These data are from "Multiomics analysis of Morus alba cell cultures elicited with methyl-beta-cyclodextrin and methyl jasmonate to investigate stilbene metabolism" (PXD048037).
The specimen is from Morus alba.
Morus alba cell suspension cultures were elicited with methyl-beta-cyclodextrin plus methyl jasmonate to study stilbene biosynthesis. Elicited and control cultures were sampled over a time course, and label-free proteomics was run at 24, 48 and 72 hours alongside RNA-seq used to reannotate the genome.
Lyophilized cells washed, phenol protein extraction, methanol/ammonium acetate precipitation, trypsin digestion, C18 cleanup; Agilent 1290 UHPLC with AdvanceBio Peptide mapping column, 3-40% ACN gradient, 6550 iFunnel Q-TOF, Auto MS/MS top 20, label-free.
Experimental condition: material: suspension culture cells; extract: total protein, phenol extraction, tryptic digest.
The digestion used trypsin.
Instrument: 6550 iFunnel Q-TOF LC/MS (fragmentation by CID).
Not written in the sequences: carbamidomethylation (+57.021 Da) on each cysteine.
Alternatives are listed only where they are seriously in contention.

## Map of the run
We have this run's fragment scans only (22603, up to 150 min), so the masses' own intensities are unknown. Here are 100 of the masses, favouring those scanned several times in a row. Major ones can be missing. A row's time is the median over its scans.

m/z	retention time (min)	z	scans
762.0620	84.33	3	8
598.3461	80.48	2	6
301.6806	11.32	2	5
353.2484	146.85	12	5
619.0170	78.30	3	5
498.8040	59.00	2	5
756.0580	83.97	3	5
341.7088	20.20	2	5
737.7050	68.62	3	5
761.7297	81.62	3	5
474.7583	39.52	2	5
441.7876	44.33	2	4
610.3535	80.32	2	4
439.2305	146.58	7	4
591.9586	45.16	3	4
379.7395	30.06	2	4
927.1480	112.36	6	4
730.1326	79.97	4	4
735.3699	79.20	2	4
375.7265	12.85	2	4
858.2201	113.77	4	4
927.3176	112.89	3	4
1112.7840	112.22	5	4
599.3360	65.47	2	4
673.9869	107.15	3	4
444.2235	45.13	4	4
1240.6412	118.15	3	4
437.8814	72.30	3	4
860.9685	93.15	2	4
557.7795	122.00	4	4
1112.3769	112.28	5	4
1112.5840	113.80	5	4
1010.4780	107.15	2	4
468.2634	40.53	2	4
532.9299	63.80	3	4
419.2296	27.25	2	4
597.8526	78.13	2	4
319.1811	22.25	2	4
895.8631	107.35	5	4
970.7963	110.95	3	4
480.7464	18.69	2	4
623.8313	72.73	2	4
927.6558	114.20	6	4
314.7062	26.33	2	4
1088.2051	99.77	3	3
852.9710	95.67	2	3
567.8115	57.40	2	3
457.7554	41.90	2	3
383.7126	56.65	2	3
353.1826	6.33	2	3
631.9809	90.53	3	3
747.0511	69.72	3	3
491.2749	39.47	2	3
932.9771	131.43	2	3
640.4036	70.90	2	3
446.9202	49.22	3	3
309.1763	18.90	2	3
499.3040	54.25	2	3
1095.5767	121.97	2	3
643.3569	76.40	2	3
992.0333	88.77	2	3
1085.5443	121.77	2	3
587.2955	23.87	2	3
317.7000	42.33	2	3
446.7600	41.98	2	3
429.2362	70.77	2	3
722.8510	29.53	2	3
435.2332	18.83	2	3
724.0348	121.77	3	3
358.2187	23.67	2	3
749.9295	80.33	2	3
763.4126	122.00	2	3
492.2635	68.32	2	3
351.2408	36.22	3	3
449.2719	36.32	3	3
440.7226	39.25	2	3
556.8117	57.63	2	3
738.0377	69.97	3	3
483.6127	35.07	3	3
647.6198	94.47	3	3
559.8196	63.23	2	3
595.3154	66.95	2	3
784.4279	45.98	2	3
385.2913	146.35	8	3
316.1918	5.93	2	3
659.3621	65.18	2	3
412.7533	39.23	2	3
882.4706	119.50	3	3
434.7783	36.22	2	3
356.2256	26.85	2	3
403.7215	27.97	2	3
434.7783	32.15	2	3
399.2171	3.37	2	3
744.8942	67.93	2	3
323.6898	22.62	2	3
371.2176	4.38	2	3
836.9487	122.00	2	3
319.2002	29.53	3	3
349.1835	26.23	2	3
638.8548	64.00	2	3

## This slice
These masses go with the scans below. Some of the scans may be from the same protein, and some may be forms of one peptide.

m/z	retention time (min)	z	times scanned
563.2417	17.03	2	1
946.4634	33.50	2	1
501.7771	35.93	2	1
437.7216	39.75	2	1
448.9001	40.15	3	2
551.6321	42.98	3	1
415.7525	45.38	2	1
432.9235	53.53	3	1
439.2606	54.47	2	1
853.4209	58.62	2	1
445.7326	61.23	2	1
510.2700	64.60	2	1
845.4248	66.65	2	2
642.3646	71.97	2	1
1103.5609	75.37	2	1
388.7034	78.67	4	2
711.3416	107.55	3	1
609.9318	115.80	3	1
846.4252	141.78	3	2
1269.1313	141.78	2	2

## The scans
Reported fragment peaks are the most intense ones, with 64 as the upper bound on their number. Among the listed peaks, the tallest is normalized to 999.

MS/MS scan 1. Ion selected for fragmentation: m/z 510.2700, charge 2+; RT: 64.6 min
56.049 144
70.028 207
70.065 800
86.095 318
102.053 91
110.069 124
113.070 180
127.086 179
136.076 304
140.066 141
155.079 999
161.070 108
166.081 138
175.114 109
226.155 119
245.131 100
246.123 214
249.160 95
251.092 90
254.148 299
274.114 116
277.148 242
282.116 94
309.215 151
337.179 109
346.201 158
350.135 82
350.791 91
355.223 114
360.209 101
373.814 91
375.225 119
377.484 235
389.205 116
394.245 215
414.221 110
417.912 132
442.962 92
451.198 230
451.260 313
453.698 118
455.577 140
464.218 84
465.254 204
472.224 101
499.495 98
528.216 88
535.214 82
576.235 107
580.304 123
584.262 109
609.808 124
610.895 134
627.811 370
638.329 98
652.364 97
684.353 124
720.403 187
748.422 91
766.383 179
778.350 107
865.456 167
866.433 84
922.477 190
Identified fragments: 175.114 [y1 +R], 451.260 [y3 +YI], 580.304 [y4 +E], 766.383 [y5 +W], 865.456 [y6 +V], 922.477 [y7 +G], 155.079 [b2 +PG], 254.148 [b3 +V], 127.086 [a2], 226.155 [a3], 70.065 [immonium P], 86.095 [immonium L/I], 102.053 [immonium E], 136.076 [immonium Y]
Potential peptides:
1. PGVWEYIR	0.98
Source protein: Sucrose synthase (L484_019552, W9S3U8, Morus notabilis)

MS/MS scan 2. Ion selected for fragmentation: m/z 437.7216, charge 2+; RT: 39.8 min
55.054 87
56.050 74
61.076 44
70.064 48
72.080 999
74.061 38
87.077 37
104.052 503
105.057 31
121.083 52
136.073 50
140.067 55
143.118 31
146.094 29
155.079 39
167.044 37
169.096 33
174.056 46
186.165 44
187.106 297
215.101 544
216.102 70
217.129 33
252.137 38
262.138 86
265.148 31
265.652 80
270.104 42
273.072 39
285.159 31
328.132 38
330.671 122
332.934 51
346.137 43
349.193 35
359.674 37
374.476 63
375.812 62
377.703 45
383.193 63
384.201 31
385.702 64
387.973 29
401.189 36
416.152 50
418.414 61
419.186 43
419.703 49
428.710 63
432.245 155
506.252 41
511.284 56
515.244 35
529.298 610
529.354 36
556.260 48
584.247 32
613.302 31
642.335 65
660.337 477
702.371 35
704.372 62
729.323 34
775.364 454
Identified fragments: 262.138 [y2 +DK], 432.245 [y4 +GL], 529.298 [y5 +P], 265.148 [y5++], 660.337 [y6 +M], 330.671 [y6++], 775.364 [y7 +D], 215.101 [b2 +VD], 346.137 [b3 +M], 613.302 [b6 +PGL], 511.284 [y5-H2O], 642.335 [y6-H2O], 328.132 [b3-H2O], 187.106 [a2], 428.710 [parent-H2O++], 383.193 [int PGLD], 70.064 [immonium P], 72.080 [immonium V], 104.052 [immonium M], 105.057 [immonium M isotope]
Potential peptides:
1. VDMPGLDK	0.98
Source protein: SHSP domain-containing protein (L484_001270, W9T1J8, Morus notabilis)

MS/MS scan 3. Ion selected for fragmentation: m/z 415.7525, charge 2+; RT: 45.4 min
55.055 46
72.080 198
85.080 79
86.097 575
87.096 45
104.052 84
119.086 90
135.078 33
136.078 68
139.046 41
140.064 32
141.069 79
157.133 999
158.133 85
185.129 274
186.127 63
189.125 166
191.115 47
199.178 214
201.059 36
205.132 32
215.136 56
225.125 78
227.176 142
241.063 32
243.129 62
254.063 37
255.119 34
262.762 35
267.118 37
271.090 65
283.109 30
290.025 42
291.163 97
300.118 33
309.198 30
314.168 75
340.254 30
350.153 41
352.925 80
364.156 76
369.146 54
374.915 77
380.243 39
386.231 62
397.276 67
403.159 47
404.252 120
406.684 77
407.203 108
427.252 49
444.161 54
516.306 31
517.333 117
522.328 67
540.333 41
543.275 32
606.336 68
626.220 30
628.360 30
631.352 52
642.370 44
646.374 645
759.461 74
Identified fragments: 291.163 [y3 +SGK], 404.252 [y4 +L], 517.333 [y5 +L], 646.374 [y6 +E], 759.461 [y7 +I], 185.129 [b2 +AI], 314.168 [b3 +E], 427.252 [b4 +L], 540.333 [b5 +L], 628.360 [y6-H2O], 522.328 [b5-H2O], 157.133 [a2], 199.178 [int LL-CO], 227.176 [int LL], 86.097 [immonium L/I]
Potential peptides:
1. AIELLSGK	0.98
Source protein: DUF642 domain-containing protein (L484_021680, W9S6P4, Morus notabilis)

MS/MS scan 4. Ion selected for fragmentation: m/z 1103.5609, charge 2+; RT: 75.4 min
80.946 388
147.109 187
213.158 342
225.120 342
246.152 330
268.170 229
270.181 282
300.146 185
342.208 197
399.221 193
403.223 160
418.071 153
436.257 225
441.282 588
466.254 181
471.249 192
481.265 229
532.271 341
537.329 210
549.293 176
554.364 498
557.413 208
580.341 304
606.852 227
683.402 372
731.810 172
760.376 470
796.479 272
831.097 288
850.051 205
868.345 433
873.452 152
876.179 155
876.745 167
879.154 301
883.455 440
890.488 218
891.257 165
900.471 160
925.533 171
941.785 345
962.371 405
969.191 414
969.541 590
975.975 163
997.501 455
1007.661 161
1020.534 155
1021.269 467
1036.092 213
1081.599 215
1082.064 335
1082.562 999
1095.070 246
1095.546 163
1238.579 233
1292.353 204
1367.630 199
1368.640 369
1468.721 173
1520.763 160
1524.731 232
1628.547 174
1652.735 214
Identified fragments: 147.109 [y1 +K], 403.223 [y3 +QQ], 532.271 [y4 +E], 760.376 [y6 +DI], 873.452 [y7 +I], 1238.579 [y10 +SYD], 1367.630 [y11 +E], 1652.735 [y14 +EGV], 997.501 [y17++ +GK[+43.0058]L], 213.158 [b2 +VL], 270.181 [b3 +G], 441.282 [b4 +K[+43.0058]], 554.364 [b5 +L], 683.402 [b6 +E], 537.329 [b5-NH3], 1095.070 [parent-NH3++], 342.208 [int LGK[+43.0058]], 399.221 [int LEGV], 471.249 [int GK[+43.0058]LE]
Potential peptides:
1. VLGK[+43.0058]LEGVESYDIDIEQQK	0.90
Source protein: Copper transport protein ATOX1 (L484_018316, W9QGD7, Morus notabilis)

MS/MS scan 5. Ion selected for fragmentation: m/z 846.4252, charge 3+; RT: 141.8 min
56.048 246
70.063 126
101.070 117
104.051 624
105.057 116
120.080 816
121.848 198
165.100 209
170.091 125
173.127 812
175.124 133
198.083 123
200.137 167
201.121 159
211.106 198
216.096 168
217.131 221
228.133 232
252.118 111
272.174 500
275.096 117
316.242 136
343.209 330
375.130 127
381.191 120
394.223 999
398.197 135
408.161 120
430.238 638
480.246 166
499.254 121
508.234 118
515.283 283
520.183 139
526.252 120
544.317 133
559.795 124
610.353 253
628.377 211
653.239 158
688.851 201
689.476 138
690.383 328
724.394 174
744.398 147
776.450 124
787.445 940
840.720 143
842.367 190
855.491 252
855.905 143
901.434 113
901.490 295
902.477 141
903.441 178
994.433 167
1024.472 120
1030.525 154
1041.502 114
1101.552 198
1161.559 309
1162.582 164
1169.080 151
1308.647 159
Identified fragments: 272.174 [y2 +PR], 343.209 [y3 +A], 430.238 [y4 +S], 690.383 [y6 +FL], 787.445 [y7 +P], 394.223 [y7++], 901.490 [y8 +N], 1030.525 [y9 +E], 1161.559 [y10 +M], 1308.647 [y11 +F], 1169.080 [y20++], 201.121 [b2 +SL], 515.283 [b5 +SQV], 628.377 [b6 +L], 855.491 [b8 +NL], 1101.552 [b10 +MD], 398.197 [b4-H2O], 610.353 [b6-H2O], 724.394 [b7-H2O], 173.127 [a2], 200.137 [int QV-CO], 216.096 [int SQ], 228.133 [int QV], 375.130 [int MDQ], 408.161 [int FME], 70.063 [immonium P], 101.070 [immonium Q], 104.051 [immonium M], 120.080 [immonium F]
Potential peptides:
1. SLSQVLNLMDQFMENPFLSAPR	0.99
Source protein: SHSP domain-containing protein (L484_001270, W9T1J8, Morus notabilis)

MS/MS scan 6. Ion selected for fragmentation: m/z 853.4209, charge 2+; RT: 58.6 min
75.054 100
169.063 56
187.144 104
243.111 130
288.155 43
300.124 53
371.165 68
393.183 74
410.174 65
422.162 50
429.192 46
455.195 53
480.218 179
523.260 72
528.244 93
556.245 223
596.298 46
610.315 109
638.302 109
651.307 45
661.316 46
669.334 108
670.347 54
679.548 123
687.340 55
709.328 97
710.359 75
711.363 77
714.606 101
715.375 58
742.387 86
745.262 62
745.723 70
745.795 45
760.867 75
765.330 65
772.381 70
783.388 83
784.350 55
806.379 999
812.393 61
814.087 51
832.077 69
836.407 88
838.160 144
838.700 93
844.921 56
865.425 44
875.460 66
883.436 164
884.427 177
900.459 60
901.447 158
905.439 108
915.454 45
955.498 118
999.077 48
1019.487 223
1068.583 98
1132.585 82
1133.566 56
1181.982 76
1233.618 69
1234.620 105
Identified fragments: 393.183 [y3 +M[+15.9949]AR], 480.218 [y4 +S], 638.302 [y6 +GT], 709.328 [y7 +A], 806.379 [y8 +P], 905.439 [y9 +V], 1019.487 [y10 +N], 1132.585 [y11 +L], 1233.618 [y12 +T], 710.359 [y13++ +W], 760.867 [y14++ +T], 687.340 [b6], 900.459 [b8 +NV], 169.063 [b2-NH3], 455.195 [b4-H2O], 556.245 [b5-H2O], 669.334 [b6-H2O], 783.388 [b7-H2O], 784.350 [b7-NH3], 883.436 [b8-NH3], 844.921 [parent-NH3++]
Potential peptides:
1. GQTWTLNVPAGTSM[+15.9949]AR	0.99
Source protein: Osmotin (V5XVK5, Morus alba)

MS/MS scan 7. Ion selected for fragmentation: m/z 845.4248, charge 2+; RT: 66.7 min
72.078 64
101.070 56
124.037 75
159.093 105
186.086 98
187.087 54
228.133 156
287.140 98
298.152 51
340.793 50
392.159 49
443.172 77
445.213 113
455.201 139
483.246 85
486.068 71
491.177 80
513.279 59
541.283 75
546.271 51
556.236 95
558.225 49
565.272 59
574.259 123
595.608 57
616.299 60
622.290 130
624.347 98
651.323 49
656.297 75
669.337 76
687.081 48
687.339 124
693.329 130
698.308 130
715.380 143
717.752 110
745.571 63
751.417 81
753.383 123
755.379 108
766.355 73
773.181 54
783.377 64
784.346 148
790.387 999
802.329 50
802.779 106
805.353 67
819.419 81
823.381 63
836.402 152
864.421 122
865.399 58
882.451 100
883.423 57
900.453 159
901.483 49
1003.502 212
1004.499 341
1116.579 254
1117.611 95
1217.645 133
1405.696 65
Against scan 6, this peptide measures about 15.99 Da lighter. The peaks in common include scan 6's b6 and b8. Shifted by that mass: scan 6's y7 to 693.329, y8 to 790.387, y10 to 1003.502, y11 to 1116.579, y12 to 1217.645.
Identified fragments: 565.272 [y5], 622.290 [y6 +G], 693.329 [y7 +A], 790.387 [y8 +P], 1003.502 [y10 +NV], 1116.579 [y11 +L], 1217.645 [y12 +T], 186.086 [b2 +GQ], 287.140 [b3 +T], 574.259 [b5 +WT], 687.339 [b6 +L], 900.453 [b8 +NV], 455.201 [b4-H2O], 669.337 [b6-H2O], 783.377 [b7-H2O], 784.346 [b7-NH3], 882.451 [b8-H2O], 883.423 [b8-NH3], 836.402 [parent-H2O++], 228.133 [int LN], 72.078 [immonium V], 101.070 [immonium Q], 159.093 [immonium W]
Potential peptides:
1. GQTWTLNVPAGTSMAR	0.99
Source protein: Osmotin (V5XVK5, Morus alba)

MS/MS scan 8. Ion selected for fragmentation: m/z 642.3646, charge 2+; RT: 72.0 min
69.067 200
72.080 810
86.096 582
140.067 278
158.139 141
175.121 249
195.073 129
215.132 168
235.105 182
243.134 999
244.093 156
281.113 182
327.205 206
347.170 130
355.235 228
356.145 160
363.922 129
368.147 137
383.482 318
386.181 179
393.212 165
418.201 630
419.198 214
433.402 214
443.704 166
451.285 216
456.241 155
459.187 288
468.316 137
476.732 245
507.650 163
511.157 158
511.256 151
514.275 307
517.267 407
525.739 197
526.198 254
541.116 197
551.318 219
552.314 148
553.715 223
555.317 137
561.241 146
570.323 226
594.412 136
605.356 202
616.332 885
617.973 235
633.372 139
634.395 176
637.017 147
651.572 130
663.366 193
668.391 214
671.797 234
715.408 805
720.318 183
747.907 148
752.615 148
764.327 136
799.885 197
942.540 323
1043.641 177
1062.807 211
Identified fragments: 175.121 [y1 +R], 347.170 [y3 +GD], 418.201 [y4 +A], 517.267 [y5 +V], 616.332 [y6 +V], 715.408 [y7 +V], 942.540 [y9 +NL], 243.134 [b2 +EL], 456.241 [b4 +VN], 668.391 [b6 +LV], 551.318 [b5-H2O], 552.314 [b5-NH3], 633.372 [parent-H2O++], 244.093 [int AGD], 72.080 [immonium V], 86.096 [immonium L/I]
Potential peptides:
1. ELVNLVVVAGDR	0.90
Source protein: Sucrose synthase (L484_019552, W9S3U8, Morus notabilis)

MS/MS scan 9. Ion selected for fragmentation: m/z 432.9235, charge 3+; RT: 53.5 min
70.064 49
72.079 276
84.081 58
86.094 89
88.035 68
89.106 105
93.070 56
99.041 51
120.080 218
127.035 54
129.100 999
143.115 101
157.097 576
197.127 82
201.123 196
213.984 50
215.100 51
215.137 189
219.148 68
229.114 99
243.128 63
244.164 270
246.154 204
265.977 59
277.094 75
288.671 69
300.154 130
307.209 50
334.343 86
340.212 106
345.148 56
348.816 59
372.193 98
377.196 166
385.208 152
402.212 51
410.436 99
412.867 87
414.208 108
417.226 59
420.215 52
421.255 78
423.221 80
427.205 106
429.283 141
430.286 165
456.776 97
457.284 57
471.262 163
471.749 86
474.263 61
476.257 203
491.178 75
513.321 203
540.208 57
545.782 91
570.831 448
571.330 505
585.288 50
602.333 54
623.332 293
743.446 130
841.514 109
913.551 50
Identified fragments: 244.164 [y2 +PK], 429.283 [y4 +GK], 307.209 [y6++ +AL], 841.514 [y8 +VE], 421.255 [y8++], 456.776 [y9++ +A], 513.321 [y10++ +I], 570.831 [y11++ +D], 157.097 [b2 +GV], 385.208 [b4 +DI], 129.100 [a2], 215.100 [int VD], 300.154 [int DIA], 70.064 [immonium P], 72.079 [immonium V], 84.081 [immonium K-NH3], 86.094 [immonium L/I], 571.330 [y11++ isotope]
Potential peptides:
1. GVDIAVEALGKPK	0.99
Source protein: Succinate-semialdehyde dehydrogenase (Acetylating) (L484_013106, W9RCD5, Morus notabilis)

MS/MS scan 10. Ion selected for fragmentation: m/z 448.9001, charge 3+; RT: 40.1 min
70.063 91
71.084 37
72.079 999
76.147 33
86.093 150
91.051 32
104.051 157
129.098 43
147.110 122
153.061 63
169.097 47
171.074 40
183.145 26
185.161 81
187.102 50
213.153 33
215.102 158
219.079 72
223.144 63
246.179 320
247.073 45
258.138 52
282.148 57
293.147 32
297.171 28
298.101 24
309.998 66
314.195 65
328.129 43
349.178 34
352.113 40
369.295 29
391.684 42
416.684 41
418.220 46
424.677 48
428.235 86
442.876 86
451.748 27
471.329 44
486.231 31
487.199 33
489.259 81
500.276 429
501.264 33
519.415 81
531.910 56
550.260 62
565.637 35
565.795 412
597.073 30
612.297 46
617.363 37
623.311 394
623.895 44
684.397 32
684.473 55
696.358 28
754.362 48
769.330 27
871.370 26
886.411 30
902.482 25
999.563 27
Relative to scan 2, the neutral mass is about 470.25 Da heavier. The peaks in common include scan 2's b2. Shifted by that mass, divided by the ion's charge: that scan's y4 to 902.482 (y8 here), y5 to 999.563 (y9 here), y5++ to 500.276 (y9++ here), y6++ to 565.795 (y10++ here).
Identified fragments: 246.179 [y2 +VK], 489.259 [y4 +QD], 617.363 [y5 +K], 902.482 [y8 +GLD], 451.748 [y8++], 999.563 [y9 +P], 500.276 [y9++], 565.795 [y10++ +M], 623.311 [y11++ +D], 215.102 [b2 +VD], 550.260 [b10++], 328.129 [b3-H2O], 219.079 [int DM-CO], 247.073 [int DM], 70.063 [immonium P], 72.079 [immonium V], 104.051 [immonium M]
Potential peptides:
1. VDMPGLDKQDVK	0.99
Source protein: SHSP domain-containing protein (L484_001270, W9T1J8, Morus notabilis)

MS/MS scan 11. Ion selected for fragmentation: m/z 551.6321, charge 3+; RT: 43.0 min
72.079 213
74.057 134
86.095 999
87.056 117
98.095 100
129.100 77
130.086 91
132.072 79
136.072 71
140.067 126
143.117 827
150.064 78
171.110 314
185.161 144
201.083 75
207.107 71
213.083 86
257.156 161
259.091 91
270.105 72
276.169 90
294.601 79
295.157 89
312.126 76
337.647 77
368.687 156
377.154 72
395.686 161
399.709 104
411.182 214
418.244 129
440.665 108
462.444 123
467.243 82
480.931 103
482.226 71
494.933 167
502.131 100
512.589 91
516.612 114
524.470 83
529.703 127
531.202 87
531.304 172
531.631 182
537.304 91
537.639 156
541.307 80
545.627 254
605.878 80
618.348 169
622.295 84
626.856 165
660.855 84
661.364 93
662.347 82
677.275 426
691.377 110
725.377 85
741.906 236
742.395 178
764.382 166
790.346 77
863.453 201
Identified fragments: 661.364 [y5], 399.709 [y6++ +H], 541.307 [y9++ +ILG], 626.856 [y10++ +K[+43.0058]], 691.377 [y11++ +E], 741.906 [y12++ +T], 494.933 [y12+++], 171.110 [b2 +GL], 130.086 [y1-NH3], 618.348 [y10-NH3++], 143.117 [a2], 545.627 [parent-H2O+++], 86.095 [immonium L/I]
Potential peptides:
1. GLTEK[+43.0058]ILGHKEEQK	0.35
2. something unlisted	0.65
Source protein: Dehydrin ERD10 (L484_011671, W9RF95, Morus notabilis), if the peptide is right

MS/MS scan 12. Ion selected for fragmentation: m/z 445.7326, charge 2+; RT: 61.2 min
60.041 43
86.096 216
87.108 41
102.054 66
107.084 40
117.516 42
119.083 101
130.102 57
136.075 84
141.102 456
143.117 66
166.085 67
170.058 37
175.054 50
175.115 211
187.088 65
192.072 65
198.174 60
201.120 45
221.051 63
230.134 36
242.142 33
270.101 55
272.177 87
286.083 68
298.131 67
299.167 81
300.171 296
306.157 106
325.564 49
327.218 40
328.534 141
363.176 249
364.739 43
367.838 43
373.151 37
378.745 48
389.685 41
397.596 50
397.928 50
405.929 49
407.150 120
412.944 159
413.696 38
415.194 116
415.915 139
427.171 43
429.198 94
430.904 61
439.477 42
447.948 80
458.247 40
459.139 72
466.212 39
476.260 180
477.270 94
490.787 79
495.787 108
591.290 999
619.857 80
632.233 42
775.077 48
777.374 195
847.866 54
Identified fragments: 175.115 [y1 +R], 306.157 [y2 +M], 363.176 [y3 +G], 476.260 [y4 +I], 591.290 [y5 +D], 777.374 [y6 +W], 300.171 [b2 +LW], 415.194 [b3 +D], 272.177 [a2], 86.096 [immonium L/I]
Potential peptides:
1. LWDIGMR	0.99
Source protein: WD repeat-containing protein 61 (L484_027335, W9QJV4, Morus notabilis)

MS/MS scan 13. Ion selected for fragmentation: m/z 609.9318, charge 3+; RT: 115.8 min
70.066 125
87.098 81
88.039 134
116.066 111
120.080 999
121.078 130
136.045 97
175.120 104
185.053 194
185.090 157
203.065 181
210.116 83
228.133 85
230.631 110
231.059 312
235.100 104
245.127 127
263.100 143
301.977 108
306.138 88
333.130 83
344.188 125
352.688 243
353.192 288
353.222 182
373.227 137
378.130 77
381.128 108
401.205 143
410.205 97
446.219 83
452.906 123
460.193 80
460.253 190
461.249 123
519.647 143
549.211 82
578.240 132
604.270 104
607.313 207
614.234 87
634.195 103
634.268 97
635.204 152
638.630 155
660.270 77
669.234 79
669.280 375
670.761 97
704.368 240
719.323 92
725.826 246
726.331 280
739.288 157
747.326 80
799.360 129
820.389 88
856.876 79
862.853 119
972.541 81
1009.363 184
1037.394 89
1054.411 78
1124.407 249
Identified fragments: 175.120 [y1 +R], 460.253 [y4 +SPT], 230.631 [y4++], 607.313 [y5 +F], 704.368 [y6 +P], 352.688 [y6++], 410.205 [y7++ +D], 669.280 [y11++], 725.826 [y12++ +L], 799.360 [y13++ +F], 856.876 [y14++ +D], 231.059 [b2 +DD], 378.130 [b3 +F], 578.240 [b5 +LS], 1124.407 [b9], 401.205 [y7-H2O++], 660.270 [y11-H2O++], 88.039 [a1], 203.065 [a2], 185.090 [int SP], 245.127 [int PF], 263.100 [int DF], 70.066 [immonium P], 120.080 [immonium F], 726.331 [y12++ isotope]
Potential peptides:
1. DDFLSDFFDPFSPTR + a sodium ion in place of a proton (+21.982 Da) (site open)	0.90
Source protein: SHSP domain-containing protein (L484_001270, W9T1J8, Morus notabilis)

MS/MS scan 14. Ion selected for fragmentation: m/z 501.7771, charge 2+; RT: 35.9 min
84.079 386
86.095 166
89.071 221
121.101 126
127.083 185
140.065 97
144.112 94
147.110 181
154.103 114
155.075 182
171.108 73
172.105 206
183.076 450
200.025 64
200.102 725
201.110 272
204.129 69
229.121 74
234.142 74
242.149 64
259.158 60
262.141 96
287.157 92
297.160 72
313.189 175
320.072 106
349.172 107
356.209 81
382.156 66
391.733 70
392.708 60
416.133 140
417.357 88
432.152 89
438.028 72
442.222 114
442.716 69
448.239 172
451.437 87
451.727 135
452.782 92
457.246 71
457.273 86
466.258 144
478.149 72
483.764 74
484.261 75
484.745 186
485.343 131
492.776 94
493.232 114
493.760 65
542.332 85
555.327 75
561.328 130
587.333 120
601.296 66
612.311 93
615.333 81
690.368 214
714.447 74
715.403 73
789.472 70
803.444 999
Identified fragments: 234.142 [y2 +SK], 349.172 [y3 +D], 448.239 [y4 +V], 561.328 [y5 +I], 690.368 [y6 +E], 803.444 [y7 +L], 466.258 [y8++ +Q], 200.102 [b2 +AQ], 313.189 [b3 +L], 442.222 [b4 +E], 457.246 [y8-H2O++], 183.076 [b2-NH3], 172.105 [a2], 492.776 [parent-H2O++], 242.149 [int QL], 84.079 [immonium K-NH3], 86.095 [immonium L/I]
Potential peptides:
1. AQLEIVDSK	0.99
Source protein: Apoptotic chromatin condensation inducer in the nucleus (L484_020120, W9RB93, Morus notabilis)

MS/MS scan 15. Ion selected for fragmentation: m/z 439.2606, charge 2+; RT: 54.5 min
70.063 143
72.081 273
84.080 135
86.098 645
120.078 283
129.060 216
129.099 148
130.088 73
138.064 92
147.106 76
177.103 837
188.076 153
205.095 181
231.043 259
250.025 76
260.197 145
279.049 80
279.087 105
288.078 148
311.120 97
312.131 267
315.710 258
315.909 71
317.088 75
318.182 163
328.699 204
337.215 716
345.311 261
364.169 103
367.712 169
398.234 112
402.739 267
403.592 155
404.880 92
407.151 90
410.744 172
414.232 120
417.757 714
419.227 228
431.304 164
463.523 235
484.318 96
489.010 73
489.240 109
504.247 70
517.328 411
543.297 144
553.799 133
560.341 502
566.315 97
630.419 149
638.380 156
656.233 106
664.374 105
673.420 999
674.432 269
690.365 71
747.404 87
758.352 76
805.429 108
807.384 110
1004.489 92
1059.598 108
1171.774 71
Identified fragments: 260.197 [y2 +IK], 431.304 [y3 +K[+43.0058]], 560.341 [y4 +E], 673.420 [y5 +L], 337.215 [y5++], 410.744 [y6++ +F], 205.095 [b2 +GF], 318.182 [b3 +L], 130.088 [y1-NH3], 328.699 [y5-NH3++], 177.103 [a2], 414.232 [int LEK[+43.0058]], 84.080 [immonium K-NH3], 86.098 [immonium L/I], 120.078 [immonium F]
Potential peptides:
1. GFLEK[+43.0058]IK	0.90
Source protein: Dehydrin ERD10 (L484_011671, W9RF95, Morus notabilis)

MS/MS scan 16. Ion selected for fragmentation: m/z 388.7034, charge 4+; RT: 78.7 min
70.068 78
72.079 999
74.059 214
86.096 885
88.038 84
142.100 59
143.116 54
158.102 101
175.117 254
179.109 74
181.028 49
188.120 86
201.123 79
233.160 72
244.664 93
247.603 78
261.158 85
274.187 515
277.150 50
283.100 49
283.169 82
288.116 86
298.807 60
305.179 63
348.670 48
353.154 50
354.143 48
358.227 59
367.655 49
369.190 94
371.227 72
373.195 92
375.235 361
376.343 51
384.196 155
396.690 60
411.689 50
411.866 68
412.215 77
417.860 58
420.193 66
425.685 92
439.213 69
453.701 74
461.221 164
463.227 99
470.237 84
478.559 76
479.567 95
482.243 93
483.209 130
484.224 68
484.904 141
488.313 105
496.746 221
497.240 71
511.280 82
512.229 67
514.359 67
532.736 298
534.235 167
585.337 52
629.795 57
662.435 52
Identified fragments: no ion series assigned
Potential peptides: no reliable match

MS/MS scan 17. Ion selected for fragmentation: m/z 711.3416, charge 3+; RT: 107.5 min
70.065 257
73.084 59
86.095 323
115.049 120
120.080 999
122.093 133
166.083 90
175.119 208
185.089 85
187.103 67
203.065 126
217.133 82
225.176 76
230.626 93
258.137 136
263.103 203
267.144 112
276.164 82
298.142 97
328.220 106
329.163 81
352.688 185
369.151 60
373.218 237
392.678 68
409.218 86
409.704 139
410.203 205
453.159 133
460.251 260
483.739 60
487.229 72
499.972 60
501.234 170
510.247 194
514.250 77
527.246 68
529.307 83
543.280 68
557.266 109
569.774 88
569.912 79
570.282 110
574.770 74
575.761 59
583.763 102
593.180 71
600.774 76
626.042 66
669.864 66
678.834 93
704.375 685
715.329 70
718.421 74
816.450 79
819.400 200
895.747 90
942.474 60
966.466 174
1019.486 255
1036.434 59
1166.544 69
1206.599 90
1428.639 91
Compared with scan 13, the neutral mass is about 304.23 Da heavier. Shared peaks include scan 13's y1, y4, y4++, y6, y6++ and y7++. Moved by the same mass: scan 13's b9 to 1428.639 (b12 here).
Identified fragments: 175.119 [y1 +R], 276.164 [y2 +T], 373.218 [y3 +P], 460.251 [y4 +S], 230.626 [y4++], 704.375 [y6 +PF], 352.688 [y6++], 819.400 [y7 +D], 410.203 [y7++], 966.466 [y8 +F], 483.739 [y8++], 557.266 [b5], 409.218 [b7++ +FL], 1019.486 [b9 +SD], 510.247 [b9++], 1166.544 [b10 +F], 1428.639 [b12 +FD], 501.234 [b9-H2O++], 574.770 [b10-H2O++], 203.065 [int SD], 263.103 [int DF], 70.065 [immonium P], 86.095 [immonium L/I], 120.080 [immonium F]
Potential peptides:
1. LGRDDFLSDFFDPFSPTR	0.99
Source protein: SHSP domain-containing protein (L484_001270, W9T1J8, Morus notabilis)

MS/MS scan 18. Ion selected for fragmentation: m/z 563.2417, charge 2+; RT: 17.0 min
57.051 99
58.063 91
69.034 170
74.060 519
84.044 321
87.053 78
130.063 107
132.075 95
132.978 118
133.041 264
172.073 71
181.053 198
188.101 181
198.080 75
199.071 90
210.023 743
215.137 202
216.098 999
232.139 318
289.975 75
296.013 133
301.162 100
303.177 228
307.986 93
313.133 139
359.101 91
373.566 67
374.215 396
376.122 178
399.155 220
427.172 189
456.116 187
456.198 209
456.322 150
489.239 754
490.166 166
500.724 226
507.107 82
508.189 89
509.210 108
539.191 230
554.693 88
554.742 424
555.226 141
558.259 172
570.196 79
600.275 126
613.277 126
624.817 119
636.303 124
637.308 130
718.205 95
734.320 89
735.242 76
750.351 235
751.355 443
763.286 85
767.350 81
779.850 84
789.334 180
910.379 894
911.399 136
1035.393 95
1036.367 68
Identified fragments: 232.139 [y2 +GR], 303.177 [y3 +A], 374.215 [y4 +A], 489.239 [y5 +D], 636.303 [y6 +F], 750.351 [y7 +N], 910.379 [y8 +C], 216.098 [b2 +TN], 376.122 [b3 +C], 490.166 [b4 +N], 199.071 [b2-NH3], 359.101 [b3-NH3], 735.242 [b6-NH3], 74.060 [a1], 188.101 [a2], 133.041 [immonium C(cam)]
Potential peptides:
1. TNCNFDAAGR	0.99
Source protein: Osmotin (V5XVK5, Morus alba)

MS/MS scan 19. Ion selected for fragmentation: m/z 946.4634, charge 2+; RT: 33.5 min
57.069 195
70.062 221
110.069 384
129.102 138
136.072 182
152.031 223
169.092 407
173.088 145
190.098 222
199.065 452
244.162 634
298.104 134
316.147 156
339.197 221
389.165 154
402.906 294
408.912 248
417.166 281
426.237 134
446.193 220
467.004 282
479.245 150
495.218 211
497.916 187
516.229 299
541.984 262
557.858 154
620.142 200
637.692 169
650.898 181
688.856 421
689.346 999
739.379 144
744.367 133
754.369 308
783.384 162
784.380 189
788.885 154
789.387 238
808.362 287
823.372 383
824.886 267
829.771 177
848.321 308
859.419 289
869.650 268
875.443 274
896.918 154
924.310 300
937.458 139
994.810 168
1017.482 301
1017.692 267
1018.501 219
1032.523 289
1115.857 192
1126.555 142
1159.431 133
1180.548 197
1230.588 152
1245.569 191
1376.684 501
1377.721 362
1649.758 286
Identified fragments: 244.162 [y2 +PK], 875.443 [y7], 1180.548 [y10 +AAY], 1376.684 [y12 +PV], 688.856 [y12++], 788.885 [y14++ +AQ[+0.9840]], 896.918 [y16++ +SE], 316.147 [b3 +VSE], 516.229 [b5 +AQ[+0.9840]], 783.384 [b8 +PVA], 1017.482 [b10 +AY], 824.886 [b15++], 129.102 [y1-H2O], 744.367 [y13-H2O++], 937.458 [parent-H2O++], 339.197 [int PVAA], 495.218 [int HVEE], 70.062 [immonium P], 110.069 [immonium H], 136.072 [immonium Y], 789.387 [y14++ isotope]
Potential peptides:
1. VSEAQ[+0.9840]PVAAYHHVEEPK	0.45
2. something unlisted	0.55
Source protein: Dehydrin ERD10 (L484_011671, W9RF95, Morus notabilis), if the peptide is right

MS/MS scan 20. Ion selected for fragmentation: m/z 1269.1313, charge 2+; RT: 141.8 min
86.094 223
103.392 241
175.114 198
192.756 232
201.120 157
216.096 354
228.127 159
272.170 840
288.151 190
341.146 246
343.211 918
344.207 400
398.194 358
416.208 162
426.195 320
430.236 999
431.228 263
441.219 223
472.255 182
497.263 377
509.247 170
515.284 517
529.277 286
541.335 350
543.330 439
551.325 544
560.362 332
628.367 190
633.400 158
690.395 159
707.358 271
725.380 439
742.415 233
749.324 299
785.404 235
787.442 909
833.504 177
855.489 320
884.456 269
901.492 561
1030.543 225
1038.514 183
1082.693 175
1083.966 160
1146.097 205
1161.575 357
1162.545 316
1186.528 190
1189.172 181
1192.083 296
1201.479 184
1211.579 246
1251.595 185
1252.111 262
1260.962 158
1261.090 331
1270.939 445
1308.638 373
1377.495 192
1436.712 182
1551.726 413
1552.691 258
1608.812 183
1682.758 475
The same neutral mass as scan 5, at another charge and at about the same time. Shared peaks include that scan's y3, y4, y6, y7, y8, y9, y10 and y11.
Identified fragments: 272.170 [y2 +PR], 343.211 [y3 +A], 430.236 [y4 +S], 543.330 [y5 +L], 690.395 [y6 +F], 787.442 [y7 +P], 901.492 [y8 +N], 1030.543 [y9 +E], 1161.575 [y10 +M], 1308.638 [y11 +F], 1436.712 [y12 +Q], 1551.726 [y13 +D], 1682.758 [y14 +M], 201.120 [b2 +SL], 288.151 [b3 +S], 416.208 [b4 +Q], 515.284 [b5 +V], 628.367 [b6 +L], 742.415 [b7 +N], 855.489 [b8 +L], 884.456 [y8-NH3], 497.263 [b5-H2O], 725.380 [b7-NH3], 341.146 [int ENP], 472.255 [int LNLM], 86.094 [immonium L/I]
Potential peptides:
1. SLSQVLNLMDQFMENPFLSAPR	0.99
Source protein: SHSP domain-containing protein (L484_001270, W9T1J8, Morus notabilis)

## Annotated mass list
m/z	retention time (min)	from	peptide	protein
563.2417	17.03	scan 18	TNCNFDAAGR	Osmotin (V5XVK5)
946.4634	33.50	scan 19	VSEAQ[+0.9840]PVAAYHHVEEPK (only a guess)	Dehydrin ERD10 (W9RF95), if the peptide is right
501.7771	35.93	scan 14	AQLEIVDSK	Apoptotic chromatin condensation inducer in the nucleus (W9RB93)
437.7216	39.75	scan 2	VDMPGLDK	SHSP domain-containing protein (W9T1J8)
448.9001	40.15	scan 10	VDMPGLDKQDVK	SHSP domain-containing protein (W9T1J8)
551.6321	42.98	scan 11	GLTEK[+43.0058]ILGHKEEQK (only a guess)	Dehydrin ERD10 (W9RF95), if the peptide is right
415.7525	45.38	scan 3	AIELLSGK	DUF642 domain-containing protein (W9S6P4)
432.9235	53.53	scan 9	GVDIAVEALGKPK	Succinate-semialdehyde dehydrogenase (Acetylating) (W9RCD5)
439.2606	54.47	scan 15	GFLEK[+43.0058]IK	Dehydrin ERD10 (W9RF95)
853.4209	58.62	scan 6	GQTWTLNVPAGTSM[+15.9949]AR	Osmotin (V5XVK5)
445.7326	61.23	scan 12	LWDIGMR	WD repeat-containing protein 61 (W9QJV4)
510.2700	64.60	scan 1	PGVWEYIR	Sucrose synthase (W9S3U8)
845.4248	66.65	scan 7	GQTWTLNVPAGTSMAR	Osmotin (V5XVK5)
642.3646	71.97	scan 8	ELVNLVVVAGDR	Sucrose synthase (W9S3U8)
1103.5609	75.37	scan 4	VLGK[+43.0058]LEGVESYDIDIEQQK	Copper transport protein ATOX1 (W9QGD7)
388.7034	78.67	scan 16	unknown	-
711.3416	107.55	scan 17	LGRDDFLSDFFDPFSPTR	SHSP domain-containing protein (W9T1J8)
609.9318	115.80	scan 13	DDFLSDFFDPFSPTR and a sodium ion in place of a proton (+21.982 Da), position not fixed by the fragments	SHSP domain-containing protein (W9T1J8)
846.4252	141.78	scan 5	SLSQVLNLMDQFMENPFLSAPR	SHSP domain-containing protein (W9T1J8)
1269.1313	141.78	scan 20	SLSQVLNLMDQFMENPFLSAPR	SHSP domain-containing protein (W9T1J8)

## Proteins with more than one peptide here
- Scans 1 and 8: 2 peptides of Sucrose synthase (L484_019552, W9S3U8, Morus notabilis). These scans cover residues 92-99 and 600-611 of its 806 residues.
- Scans 2, 5, 10, 13, 17 and 20: 5 peptides of SHSP domain-containing protein (L484_001270, W9T1J8, Morus notabilis). These scans cover residues 70-109 and 133-144 of its 217 residues.
- Scans 6, 7 and 18: 2 peptides of Osmotin (V5XVK5, Morus alba). These scans cover residues 42-57 and 62-71 of its 231 residues.